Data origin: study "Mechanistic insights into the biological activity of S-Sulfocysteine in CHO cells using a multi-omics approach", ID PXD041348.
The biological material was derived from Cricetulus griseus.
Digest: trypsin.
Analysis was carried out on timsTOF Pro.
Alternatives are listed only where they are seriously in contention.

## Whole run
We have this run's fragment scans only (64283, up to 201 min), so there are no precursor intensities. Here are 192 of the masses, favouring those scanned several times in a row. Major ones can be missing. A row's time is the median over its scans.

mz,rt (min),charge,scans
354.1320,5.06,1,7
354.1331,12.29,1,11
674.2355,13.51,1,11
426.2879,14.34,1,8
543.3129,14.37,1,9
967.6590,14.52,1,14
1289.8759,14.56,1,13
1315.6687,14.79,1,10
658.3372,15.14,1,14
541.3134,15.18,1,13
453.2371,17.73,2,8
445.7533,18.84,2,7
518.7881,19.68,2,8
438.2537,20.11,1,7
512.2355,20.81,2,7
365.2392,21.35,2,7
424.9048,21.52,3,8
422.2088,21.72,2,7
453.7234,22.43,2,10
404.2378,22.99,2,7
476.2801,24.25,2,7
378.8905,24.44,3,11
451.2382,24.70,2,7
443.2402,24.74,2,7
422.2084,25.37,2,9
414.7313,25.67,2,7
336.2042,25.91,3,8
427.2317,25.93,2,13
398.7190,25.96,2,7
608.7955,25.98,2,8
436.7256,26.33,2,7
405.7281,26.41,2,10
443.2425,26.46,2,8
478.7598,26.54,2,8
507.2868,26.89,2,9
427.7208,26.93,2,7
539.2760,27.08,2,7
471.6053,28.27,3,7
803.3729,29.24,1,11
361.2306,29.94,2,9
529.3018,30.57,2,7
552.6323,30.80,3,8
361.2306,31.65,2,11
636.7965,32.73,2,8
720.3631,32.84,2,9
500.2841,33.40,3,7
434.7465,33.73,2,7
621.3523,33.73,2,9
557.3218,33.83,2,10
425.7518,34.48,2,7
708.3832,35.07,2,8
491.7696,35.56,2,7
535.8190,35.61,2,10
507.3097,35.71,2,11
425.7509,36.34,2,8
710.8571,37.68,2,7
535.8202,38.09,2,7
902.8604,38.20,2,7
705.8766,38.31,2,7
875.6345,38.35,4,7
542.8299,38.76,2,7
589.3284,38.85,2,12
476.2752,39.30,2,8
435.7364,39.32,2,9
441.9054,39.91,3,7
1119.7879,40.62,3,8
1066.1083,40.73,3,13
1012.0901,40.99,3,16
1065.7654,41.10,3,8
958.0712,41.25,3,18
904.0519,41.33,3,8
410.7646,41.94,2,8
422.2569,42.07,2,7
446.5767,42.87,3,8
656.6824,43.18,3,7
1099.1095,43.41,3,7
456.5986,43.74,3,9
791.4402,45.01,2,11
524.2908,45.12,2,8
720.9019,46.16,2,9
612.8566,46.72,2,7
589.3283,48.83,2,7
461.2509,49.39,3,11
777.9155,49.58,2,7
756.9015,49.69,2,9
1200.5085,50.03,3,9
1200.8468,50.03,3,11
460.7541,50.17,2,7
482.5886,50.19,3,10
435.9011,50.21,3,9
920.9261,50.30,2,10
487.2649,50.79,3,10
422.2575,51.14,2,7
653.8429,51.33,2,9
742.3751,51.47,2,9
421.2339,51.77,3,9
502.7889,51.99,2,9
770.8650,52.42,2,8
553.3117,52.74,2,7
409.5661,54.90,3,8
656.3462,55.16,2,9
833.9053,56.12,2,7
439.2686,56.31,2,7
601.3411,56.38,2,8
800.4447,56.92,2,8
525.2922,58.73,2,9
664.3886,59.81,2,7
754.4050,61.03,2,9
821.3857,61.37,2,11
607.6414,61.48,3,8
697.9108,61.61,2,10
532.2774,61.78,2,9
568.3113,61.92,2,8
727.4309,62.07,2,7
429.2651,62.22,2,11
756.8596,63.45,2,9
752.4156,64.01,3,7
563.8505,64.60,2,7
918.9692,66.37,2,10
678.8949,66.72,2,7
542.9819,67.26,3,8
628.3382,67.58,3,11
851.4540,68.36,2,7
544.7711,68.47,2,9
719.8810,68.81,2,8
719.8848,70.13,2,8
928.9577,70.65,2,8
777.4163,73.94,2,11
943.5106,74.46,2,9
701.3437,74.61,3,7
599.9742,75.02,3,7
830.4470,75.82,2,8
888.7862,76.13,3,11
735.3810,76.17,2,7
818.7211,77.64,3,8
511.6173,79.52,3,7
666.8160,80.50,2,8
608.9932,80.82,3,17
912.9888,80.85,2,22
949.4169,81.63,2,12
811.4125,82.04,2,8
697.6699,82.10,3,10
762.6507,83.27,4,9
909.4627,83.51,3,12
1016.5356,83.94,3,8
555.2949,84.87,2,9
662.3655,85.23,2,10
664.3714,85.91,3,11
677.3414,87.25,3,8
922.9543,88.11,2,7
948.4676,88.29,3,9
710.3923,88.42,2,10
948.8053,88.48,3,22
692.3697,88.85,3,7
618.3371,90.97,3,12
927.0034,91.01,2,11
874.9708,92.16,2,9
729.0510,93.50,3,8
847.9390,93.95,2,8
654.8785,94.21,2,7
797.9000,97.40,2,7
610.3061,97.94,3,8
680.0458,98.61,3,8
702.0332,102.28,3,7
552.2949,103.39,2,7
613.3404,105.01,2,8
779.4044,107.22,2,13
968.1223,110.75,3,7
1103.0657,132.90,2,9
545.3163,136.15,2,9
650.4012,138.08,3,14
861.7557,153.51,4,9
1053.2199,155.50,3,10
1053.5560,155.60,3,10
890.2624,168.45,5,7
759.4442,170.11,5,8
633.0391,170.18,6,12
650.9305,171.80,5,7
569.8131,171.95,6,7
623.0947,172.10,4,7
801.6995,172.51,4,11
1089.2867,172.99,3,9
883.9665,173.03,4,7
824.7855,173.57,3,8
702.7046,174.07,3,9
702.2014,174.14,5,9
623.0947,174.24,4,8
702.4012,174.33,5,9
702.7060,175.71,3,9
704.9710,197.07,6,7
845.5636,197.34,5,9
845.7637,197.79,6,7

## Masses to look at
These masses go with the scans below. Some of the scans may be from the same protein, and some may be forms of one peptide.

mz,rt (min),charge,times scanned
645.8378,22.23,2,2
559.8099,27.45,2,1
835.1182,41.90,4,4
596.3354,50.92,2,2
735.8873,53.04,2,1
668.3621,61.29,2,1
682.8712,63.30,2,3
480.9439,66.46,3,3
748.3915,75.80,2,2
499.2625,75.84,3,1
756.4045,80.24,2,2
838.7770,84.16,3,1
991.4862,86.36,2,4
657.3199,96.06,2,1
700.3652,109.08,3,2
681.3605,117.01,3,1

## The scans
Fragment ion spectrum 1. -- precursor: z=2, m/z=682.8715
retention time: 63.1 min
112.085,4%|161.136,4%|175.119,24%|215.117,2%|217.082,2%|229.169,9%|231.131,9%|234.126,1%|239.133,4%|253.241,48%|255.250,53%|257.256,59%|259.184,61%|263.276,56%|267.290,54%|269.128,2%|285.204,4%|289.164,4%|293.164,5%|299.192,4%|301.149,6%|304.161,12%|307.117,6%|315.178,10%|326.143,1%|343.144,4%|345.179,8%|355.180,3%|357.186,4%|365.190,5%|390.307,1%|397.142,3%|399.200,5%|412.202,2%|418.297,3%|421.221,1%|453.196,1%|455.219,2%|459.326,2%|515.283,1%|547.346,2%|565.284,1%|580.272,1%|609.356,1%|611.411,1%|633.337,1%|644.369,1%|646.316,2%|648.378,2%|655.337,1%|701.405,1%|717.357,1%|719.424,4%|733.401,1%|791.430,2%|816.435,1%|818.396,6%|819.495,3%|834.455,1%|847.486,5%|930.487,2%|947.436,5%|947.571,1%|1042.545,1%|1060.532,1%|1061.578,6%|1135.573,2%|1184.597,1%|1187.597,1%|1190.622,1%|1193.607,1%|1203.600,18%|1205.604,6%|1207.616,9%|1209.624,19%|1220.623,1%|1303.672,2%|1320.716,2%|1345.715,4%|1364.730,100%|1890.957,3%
Call: [TMTpro]-IETAQVDER, 85% / none of these, 15%
Annotated peaks: y1 at 175.119, y2 at 304.161, a1 at 390.307, b1 at 418.297, b2 at 547.346, y5 at 646.316, b3 at 648.378, b4-H2O at 701.405, y6 at 717.357, b4 at 719.424, y7 at 818.396, b5 at 847.486, y8 at 947.436, b7 at 1061.578, b8 at 1190.622, precursor at 1364.730

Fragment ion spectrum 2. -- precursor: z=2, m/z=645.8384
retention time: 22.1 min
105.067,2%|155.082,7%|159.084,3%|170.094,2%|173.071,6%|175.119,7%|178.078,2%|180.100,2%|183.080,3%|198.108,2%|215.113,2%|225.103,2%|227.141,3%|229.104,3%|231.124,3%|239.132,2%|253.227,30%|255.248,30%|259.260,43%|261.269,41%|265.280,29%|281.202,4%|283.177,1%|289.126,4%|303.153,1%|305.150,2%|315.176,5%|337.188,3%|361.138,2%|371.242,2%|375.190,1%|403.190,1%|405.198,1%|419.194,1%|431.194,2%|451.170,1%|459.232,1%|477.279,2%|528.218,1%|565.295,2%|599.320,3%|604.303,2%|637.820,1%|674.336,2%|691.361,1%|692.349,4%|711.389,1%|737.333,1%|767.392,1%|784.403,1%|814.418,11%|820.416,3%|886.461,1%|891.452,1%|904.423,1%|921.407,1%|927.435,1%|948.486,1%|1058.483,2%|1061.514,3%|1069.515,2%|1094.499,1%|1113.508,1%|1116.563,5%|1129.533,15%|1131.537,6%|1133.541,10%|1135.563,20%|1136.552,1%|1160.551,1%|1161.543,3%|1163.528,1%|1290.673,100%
Call: [TMTpro]-GN[Deamidated]GASQAGPAR, 55% / none of these, 45%
Annotated peaks: y1 at 175.119, y6 at 599.320, b5-H2O at 674.336, b5 at 692.349, y9 at 814.418, b6 at 820.416, b7 at 891.452, b8 at 948.486, b10 at 1116.563, precursor at 1290.673

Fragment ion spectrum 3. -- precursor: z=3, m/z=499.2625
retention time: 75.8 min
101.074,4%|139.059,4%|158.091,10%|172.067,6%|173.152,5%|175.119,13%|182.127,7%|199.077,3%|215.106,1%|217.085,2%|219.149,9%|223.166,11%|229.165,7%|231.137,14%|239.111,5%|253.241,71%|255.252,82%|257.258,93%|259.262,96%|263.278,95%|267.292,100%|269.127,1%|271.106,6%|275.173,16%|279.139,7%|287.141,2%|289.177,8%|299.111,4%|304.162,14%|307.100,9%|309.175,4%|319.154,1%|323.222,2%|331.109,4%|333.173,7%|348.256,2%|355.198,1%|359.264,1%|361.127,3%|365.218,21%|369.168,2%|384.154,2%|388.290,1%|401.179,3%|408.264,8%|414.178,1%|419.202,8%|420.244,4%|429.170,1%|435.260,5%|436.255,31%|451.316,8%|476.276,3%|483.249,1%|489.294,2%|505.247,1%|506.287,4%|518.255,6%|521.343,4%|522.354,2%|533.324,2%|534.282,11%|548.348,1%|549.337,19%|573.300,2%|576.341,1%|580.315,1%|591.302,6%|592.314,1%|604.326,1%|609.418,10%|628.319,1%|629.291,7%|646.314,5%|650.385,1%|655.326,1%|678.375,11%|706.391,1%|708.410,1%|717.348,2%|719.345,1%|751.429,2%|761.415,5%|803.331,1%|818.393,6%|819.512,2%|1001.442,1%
Relative to scan 1, the neutral mass is about 131.04 Da heavier. The peaks in common include scan 1's y1, y2, y5, y6 and y7. Moved by the same mass: scan 1's b1 to 549.337 (b2 here), b2 to 678.375 (b3 here).
Call: [TMTpro]-MIETAQVDER, 99%
Annotated peaks: y1-NH3 at 158.091, y1 at 175.119, y2 at 304.162, y3-H2O at 401.179, a1 at 408.264, b1 at 436.255, y4 at 518.255, a2 at 521.343, b2 at 549.337, y5-NH3 at 629.291, y5 at 646.314, a3 at 650.385, b3 at 678.375, y6 at 717.348, b4-H2O at 761.415, y7 at 818.393

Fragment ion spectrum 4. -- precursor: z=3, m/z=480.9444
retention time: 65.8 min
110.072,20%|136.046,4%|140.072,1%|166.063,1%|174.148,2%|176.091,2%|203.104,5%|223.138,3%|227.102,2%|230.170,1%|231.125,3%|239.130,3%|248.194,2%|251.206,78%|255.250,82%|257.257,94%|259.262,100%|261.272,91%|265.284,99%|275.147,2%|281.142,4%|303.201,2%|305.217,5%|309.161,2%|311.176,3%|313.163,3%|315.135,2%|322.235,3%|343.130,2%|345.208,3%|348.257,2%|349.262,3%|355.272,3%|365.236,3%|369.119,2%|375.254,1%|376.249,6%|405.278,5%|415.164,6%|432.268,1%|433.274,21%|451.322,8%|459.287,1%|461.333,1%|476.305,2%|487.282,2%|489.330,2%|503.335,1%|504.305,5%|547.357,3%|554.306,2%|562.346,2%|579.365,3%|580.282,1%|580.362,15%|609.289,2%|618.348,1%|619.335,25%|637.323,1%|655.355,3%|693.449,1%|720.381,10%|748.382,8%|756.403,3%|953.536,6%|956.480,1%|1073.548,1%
Call: [TMTpro]-QADEIEK[TMTpro], 90%
Annotated peaks: intact tag at 305.217, a1 at 405.278, b1 at 433.274, y1 at 451.322, b2-NH3 at 487.282, b2 at 504.305, y2-H2O at 562.346, y2 at 580.362, b3 at 619.335, y3 at 693.449, b4 at 748.382

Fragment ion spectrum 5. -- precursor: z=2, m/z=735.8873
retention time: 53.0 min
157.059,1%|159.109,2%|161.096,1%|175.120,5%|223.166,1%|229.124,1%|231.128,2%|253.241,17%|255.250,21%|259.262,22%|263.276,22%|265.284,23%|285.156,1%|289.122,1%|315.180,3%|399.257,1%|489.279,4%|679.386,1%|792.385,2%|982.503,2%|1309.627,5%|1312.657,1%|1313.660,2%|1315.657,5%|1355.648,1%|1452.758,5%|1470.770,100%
Call: [TMTpro]-STSVTSDNLSR, 80% / none of these, 20%
Annotated peaks: y1 at 175.120, y4 at 489.279, y7 at 792.385, b7 at 982.503, precursor at 1470.770

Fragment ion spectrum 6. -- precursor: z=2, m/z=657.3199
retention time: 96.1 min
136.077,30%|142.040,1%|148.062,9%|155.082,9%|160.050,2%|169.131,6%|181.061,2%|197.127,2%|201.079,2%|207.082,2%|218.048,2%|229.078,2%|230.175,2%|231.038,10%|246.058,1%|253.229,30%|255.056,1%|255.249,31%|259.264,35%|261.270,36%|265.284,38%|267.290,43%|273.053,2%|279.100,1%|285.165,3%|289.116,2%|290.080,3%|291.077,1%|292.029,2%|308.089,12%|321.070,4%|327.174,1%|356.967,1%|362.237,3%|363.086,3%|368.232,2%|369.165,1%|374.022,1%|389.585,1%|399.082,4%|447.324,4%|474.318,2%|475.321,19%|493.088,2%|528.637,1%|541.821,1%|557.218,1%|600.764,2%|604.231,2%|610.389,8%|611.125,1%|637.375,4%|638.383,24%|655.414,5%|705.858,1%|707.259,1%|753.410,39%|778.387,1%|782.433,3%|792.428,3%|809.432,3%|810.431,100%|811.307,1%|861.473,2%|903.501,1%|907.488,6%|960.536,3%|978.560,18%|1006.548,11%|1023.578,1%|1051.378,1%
Call: [TMTpro]-GLYDGPVC[Carbamidomethyl]E, 99%
Annotated peaks: Y immonium at 136.077, y1 at 148.062, int. GP at 155.082, int. PV at 197.127, int. YD at 279.100, y2-H2O at 290.080, y2 at 308.089, b1 at 362.237, a2 at 447.324, b2 at 475.321, a3 at 610.389, b3 at 638.383, b4 at 753.410, a5 at 782.433, b5-H2O at 792.428, b5 at 810.431, b6 at 907.488, a7 at 978.560, b7 at 1006.548

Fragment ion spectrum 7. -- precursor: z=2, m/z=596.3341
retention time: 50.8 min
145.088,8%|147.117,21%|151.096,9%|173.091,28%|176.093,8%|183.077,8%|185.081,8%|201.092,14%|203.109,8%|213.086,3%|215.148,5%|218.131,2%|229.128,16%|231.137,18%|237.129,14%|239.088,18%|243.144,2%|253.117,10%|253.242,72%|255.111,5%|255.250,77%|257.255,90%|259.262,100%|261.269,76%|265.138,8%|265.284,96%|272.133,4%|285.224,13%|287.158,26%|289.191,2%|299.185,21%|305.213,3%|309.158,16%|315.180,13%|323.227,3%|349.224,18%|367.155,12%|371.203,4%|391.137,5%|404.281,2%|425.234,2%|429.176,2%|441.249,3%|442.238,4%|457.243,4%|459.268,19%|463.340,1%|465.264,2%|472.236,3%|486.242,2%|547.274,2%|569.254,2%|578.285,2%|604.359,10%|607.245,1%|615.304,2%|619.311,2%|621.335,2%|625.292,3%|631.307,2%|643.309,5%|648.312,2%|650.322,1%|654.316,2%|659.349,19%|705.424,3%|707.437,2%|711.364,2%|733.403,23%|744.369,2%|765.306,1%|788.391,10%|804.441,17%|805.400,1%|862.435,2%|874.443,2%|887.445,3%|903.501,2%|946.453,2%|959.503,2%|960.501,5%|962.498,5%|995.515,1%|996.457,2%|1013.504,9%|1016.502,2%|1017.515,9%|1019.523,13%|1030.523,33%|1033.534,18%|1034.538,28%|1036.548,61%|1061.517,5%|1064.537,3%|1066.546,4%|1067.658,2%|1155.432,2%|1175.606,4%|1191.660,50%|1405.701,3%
Call: [TMTpro]-VEAEAVNR, 85% / none of these, 15%
Annotated peaks: y2-NH3 at 272.133, intact tag at 305.213, y3-NH3 at 371.203, b1 at 404.281, y4-NH3 at 442.238, y4 at 459.268, b3 at 604.359, y6 at 659.349, b4 at 733.403, y7 at 788.391, b5 at 804.441, b6 at 903.501, precursor at 1191.660

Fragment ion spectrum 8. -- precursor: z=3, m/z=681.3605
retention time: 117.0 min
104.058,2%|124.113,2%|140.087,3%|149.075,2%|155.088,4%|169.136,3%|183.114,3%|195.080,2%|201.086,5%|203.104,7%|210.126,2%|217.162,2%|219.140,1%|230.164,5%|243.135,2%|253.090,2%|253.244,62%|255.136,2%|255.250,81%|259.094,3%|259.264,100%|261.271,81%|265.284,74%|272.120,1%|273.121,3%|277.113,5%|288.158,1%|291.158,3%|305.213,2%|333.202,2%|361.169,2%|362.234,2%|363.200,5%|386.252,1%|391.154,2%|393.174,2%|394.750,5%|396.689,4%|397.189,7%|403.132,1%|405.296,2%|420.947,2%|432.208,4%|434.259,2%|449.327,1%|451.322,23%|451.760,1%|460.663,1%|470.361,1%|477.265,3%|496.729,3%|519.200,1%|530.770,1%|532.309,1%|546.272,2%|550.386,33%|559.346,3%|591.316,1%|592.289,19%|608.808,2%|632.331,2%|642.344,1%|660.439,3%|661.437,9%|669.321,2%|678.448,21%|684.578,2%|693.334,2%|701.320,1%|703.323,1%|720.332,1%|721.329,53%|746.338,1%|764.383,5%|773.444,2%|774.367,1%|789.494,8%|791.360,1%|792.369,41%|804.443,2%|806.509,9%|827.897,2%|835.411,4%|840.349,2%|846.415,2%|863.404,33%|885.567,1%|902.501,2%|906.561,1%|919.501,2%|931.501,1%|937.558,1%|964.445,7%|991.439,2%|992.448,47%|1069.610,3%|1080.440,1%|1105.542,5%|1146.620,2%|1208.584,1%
Call: [TMTpro]-GDDEAAELMQQVK[TMTpro], 99%
Annotated peaks: intact tag at 305.213, b1 at 362.234, y1 at 451.322, b2 at 477.265, y2 at 550.386, b3 at 592.289, y3-H2O at 660.439, y3 at 678.448, a4 at 693.334, b4-H2O at 703.323, b4 at 721.329, b5-H2O at 774.367, y4-NH3 at 789.494, b5 at 792.369, y4 at 806.509, a6 at 835.411, b6 at 863.404, y5 at 937.558, b7 at 992.448, b8 at 1105.542

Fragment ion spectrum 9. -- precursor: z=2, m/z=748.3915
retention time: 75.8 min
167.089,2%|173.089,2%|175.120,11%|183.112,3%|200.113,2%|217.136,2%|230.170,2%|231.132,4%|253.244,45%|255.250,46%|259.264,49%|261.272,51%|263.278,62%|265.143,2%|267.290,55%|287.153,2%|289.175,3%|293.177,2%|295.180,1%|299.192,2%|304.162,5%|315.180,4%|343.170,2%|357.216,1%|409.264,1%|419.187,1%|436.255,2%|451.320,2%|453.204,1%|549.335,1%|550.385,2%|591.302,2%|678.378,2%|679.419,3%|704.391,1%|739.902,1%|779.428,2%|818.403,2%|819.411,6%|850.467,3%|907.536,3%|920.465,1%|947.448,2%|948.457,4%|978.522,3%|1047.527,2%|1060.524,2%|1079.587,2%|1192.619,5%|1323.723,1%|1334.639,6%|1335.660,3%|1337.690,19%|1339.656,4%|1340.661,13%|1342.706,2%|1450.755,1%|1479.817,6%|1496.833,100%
The same neutral mass as scan 3, at another charge and at about the same time. Recurring here: that scan's b1, b2, b3, y1, y2 and y7.
Call: [TMTpro]-MIETAQVDER, 90%
Annotated peaks: y1 at 175.120, y2 at 304.162, y3 at 419.187, b1 at 436.255, b2 at 549.335, b3 at 678.378, b4 at 779.428, y7 at 818.403, b5 at 850.467, y8 at 947.448, b6 at 978.522, y9 at 1060.524, b8 at 1192.619

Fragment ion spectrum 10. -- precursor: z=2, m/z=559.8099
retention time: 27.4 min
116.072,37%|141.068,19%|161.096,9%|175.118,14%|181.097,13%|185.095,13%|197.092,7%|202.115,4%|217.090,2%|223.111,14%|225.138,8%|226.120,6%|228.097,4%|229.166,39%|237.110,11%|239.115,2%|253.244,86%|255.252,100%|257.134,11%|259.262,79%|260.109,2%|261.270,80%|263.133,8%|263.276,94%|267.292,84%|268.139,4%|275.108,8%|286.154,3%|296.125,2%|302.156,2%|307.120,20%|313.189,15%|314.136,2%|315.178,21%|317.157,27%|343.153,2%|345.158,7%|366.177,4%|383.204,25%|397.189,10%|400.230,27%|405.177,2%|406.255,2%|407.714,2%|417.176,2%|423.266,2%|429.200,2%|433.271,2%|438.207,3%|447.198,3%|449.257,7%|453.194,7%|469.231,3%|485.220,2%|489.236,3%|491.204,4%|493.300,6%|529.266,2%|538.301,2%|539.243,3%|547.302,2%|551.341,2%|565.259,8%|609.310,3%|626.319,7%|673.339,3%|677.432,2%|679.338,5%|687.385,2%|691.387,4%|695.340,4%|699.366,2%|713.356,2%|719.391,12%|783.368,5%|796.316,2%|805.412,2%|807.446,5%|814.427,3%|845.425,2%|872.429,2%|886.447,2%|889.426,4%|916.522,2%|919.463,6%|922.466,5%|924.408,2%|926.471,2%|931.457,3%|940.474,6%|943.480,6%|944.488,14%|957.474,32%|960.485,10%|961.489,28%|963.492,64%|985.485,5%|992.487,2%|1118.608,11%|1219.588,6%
Call: [TMTpro]-TSPEPQR, 90%
Annotated peaks: y1 at 175.118, y2-NH3 at 286.154, y3-NH3 at 383.204, y3 at 400.230, b1 at 406.255, b2 at 493.300, y4 at 529.266, y5-NH3 at 609.310, y5 at 626.319, a4 at 691.387, y6-H2O at 695.340, y6 at 713.356, b4 at 719.391, b6-H2O at 926.471, b6 at 944.488, precursor at 1118.608

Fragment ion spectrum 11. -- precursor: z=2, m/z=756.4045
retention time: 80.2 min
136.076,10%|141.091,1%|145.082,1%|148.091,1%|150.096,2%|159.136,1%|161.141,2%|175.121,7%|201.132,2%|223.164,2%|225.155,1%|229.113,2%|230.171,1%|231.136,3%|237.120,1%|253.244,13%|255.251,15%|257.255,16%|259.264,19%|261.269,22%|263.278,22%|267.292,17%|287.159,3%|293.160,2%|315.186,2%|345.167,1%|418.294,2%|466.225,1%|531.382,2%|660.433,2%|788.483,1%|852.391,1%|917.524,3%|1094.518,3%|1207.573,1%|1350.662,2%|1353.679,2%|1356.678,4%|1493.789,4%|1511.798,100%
Call: no peptide assigned

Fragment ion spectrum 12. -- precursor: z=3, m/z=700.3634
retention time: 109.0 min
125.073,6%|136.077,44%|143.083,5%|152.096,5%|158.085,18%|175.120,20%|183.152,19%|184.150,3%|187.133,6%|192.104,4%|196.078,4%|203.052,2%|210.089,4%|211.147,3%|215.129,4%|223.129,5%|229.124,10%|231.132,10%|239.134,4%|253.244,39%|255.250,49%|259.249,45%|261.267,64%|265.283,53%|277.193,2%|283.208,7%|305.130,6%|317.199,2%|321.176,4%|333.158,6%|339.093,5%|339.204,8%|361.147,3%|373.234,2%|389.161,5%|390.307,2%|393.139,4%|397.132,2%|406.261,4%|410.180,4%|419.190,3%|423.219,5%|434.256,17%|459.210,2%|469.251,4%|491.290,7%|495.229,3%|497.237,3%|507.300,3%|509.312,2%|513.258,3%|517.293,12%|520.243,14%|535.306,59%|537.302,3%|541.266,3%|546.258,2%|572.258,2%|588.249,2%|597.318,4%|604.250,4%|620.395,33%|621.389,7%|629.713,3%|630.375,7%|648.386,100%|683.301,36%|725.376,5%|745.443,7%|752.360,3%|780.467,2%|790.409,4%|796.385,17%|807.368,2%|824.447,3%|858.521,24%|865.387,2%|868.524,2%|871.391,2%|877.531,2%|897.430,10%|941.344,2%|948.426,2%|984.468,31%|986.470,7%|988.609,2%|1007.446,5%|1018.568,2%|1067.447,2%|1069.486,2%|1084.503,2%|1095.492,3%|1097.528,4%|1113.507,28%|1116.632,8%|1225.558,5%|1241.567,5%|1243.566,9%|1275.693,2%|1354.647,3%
Call: [TMTpro]-ETIPLQESTLYTEDR, 99%
Annotated peaks: Y immonium at 136.077, y1 at 175.120, int. PLQ at 339.204, a1 at 406.261, y3 at 419.190, b1 at 434.256, b2-H2O at 517.293, y4 at 520.243, b2 at 535.306, a3 at 620.395, b3-H2O at 630.375, b3 at 648.386, y5 at 683.301, b4 at 745.443, y6 at 796.385, b5 at 858.521, y7 at 897.430, y8 at 984.468, y9-H2O at 1095.492, y9 at 1113.507, y10 at 1241.567, y11 at 1354.647

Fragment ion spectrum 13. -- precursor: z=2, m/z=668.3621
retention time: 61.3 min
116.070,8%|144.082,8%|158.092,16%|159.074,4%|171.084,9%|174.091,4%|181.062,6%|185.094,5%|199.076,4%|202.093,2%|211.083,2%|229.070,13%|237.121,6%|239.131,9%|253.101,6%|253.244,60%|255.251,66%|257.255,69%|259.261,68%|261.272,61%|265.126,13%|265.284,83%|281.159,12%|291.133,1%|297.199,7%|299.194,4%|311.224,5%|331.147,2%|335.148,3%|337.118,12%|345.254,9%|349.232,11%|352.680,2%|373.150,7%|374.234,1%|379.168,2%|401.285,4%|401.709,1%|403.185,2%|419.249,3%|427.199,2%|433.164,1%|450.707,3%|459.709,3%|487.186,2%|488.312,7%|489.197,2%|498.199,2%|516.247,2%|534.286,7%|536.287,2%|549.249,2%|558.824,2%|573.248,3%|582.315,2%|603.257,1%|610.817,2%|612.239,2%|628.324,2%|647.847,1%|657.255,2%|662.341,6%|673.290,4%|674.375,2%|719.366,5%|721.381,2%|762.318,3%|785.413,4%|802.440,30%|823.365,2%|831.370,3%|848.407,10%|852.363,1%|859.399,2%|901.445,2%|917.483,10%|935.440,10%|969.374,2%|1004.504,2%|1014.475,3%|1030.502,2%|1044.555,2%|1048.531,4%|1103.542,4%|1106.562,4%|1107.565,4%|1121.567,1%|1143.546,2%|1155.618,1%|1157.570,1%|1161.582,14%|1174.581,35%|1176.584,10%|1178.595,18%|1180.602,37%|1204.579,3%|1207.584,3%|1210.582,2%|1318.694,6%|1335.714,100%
Call: [TMTpro]-NDQGESLIR, 90%
Annotated peaks: y1-NH3 at 158.092, y3 at 401.285, b1 at 419.249, y4 at 488.312, b2 at 534.286, b3 at 662.341, y6 at 674.375, b4 at 719.366, y7-NH3 at 785.413, y7 at 802.440, b5-NH3 at 831.370, b5 at 848.407, y8 at 917.483, b6 at 935.440, b7-H2O at 1030.502, b7 at 1048.531, precursor at 1335.714

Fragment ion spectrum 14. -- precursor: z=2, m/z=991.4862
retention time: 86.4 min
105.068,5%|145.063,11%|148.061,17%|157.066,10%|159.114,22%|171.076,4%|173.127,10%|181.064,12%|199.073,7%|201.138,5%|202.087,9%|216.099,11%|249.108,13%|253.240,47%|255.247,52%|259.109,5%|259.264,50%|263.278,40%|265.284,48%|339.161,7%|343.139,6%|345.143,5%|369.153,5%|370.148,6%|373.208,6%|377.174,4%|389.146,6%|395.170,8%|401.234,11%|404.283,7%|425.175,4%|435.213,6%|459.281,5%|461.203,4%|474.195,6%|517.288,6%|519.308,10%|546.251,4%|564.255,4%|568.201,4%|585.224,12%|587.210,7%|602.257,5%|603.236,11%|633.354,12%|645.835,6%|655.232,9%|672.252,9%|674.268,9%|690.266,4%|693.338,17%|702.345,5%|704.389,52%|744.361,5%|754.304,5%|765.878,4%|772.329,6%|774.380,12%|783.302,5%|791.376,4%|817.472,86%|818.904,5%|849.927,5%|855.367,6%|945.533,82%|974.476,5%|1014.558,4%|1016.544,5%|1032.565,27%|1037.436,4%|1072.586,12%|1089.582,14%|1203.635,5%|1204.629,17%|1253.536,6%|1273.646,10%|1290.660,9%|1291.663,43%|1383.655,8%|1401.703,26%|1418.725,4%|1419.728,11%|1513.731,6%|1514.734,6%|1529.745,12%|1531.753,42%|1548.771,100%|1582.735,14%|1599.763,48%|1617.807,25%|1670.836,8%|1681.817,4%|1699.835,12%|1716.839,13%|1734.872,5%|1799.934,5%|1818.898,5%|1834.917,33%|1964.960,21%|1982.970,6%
Call: unidentified

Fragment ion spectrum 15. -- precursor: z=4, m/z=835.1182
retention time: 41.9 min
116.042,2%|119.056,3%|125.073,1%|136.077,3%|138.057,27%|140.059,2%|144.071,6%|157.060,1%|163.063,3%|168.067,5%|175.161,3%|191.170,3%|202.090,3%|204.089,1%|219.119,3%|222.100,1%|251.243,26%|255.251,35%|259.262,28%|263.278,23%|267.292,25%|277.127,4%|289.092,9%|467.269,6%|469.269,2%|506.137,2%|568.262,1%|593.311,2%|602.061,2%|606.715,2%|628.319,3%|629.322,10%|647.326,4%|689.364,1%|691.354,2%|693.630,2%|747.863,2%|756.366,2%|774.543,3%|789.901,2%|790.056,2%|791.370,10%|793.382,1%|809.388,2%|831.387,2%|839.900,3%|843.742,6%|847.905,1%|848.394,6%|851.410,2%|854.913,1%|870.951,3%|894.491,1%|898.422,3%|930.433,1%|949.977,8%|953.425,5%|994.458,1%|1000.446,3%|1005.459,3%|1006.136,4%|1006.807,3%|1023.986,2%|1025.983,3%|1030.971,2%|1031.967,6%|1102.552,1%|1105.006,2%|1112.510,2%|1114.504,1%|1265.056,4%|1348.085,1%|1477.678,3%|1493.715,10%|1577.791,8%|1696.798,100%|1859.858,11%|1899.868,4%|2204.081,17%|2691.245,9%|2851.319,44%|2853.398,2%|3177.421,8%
Call: no reliable match

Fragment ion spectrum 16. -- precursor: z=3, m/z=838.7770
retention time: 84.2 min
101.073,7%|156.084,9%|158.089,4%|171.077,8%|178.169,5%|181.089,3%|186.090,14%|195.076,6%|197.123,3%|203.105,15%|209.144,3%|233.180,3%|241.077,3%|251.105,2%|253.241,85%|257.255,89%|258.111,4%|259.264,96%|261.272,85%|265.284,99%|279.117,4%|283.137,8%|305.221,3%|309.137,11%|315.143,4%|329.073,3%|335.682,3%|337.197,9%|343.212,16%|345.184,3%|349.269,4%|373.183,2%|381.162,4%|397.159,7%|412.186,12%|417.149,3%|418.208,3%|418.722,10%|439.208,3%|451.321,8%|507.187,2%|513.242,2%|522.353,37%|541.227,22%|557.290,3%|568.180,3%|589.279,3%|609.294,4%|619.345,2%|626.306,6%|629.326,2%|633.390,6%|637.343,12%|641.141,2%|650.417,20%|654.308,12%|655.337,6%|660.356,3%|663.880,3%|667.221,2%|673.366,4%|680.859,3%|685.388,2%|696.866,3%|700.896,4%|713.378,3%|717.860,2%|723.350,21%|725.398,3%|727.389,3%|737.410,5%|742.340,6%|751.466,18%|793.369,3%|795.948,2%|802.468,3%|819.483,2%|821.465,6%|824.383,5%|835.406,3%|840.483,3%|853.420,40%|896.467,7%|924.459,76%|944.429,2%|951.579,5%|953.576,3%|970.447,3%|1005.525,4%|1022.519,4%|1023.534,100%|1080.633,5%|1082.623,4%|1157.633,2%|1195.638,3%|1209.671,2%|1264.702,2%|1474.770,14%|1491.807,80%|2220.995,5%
Call: [TMTpro]-GTSSSEAVPGQEELSTQAK[TMTpro], 99%
Annotated peaks: int. PGQE at 412.186, y1 at 451.321, y2 at 522.353, int. PGQEE at 541.227, b4-H2O at 619.345, y3-NH3 at 633.390, b4 at 637.343, y3 at 650.417, int. PGQEEL at 654.308, y9-H2O(2+) at 660.356, y11-H2O(2+) at 737.410, y4 at 751.466, y12(2+) at 795.948, y5-NH3 at 821.465, b6-H2O at 835.406, b6 at 853.420, a7 at 896.467, b7 at 924.459, y6 at 951.579, b8-H2O at 1005.525, b8 at 1023.534, y7 at 1080.633, y8 at 1209.671, y11-NH3 at 1474.770, y11 at 1491.807

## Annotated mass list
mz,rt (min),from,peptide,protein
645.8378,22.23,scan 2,[TMTpro]-GN[Deamidated]GASQAGPAR (uncertain),"Ras-related protein Rab-21 (A0A8C2QNV7), if the peptide is right"
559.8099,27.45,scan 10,[TMTpro]-TSPEPQR,Bag6
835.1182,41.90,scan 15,unknown,-
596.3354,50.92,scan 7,[TMTpro]-VEAEAVNR,Dpysl2
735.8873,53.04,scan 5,[TMTpro]-STSVTSDNLSR (uncertain),"Mapre1, if the peptide is right"
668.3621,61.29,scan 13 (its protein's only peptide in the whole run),[TMTpro]-NDQGESLIR,Mon2 (rests on one peptide)
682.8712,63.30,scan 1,[TMTpro]-IETAQVDER,Ras-related protein Rab-21 (A0A8C2QNV7)
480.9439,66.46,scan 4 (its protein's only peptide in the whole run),[TMTpro]-QADEIEK[TMTpro],Arpc4 (rests on one peptide)
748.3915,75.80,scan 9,[TMTpro]-MIETAQVDER,Ras-related protein Rab-21 (A0A8C2QNV7)
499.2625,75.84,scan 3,[TMTpro]-MIETAQVDER,Ras-related protein Rab-21 (A0A8C2QNV7)
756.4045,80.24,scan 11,unknown,-
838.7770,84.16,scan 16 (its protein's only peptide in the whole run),[TMTpro]-GTSSSEAVPGQEELSTQAK[TMTpro],Rab11 family-interacting protein 5 (G3HYB3) (rests on one peptide)
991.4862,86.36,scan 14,unknown,-
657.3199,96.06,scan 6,[TMTpro]-GLYDGPVC[Carbamidomethyl]E,Dpysl2
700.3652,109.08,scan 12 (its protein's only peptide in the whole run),[TMTpro]-ETIPLQESTLYTEDR,Ppt1 (rests on one peptide)
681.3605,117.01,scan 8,[TMTpro]-GDDEAAELMQQVK[TMTpro],Mapre1

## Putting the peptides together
- Scans 1, 3 and 9: 2 peptides of Ras-related protein Rab-21 (A0A8C2QNV7). These scans cover residues 178-187 of its 223 residues. Scan 2 may belong here too.
- Scans 6 and 7: 2 peptides of Dihydropyrimidinase-related protein 2 (Dpysl2, A0A9J7HDF5). These scans cover residues 332-339 and 598-606 of its 673 residues.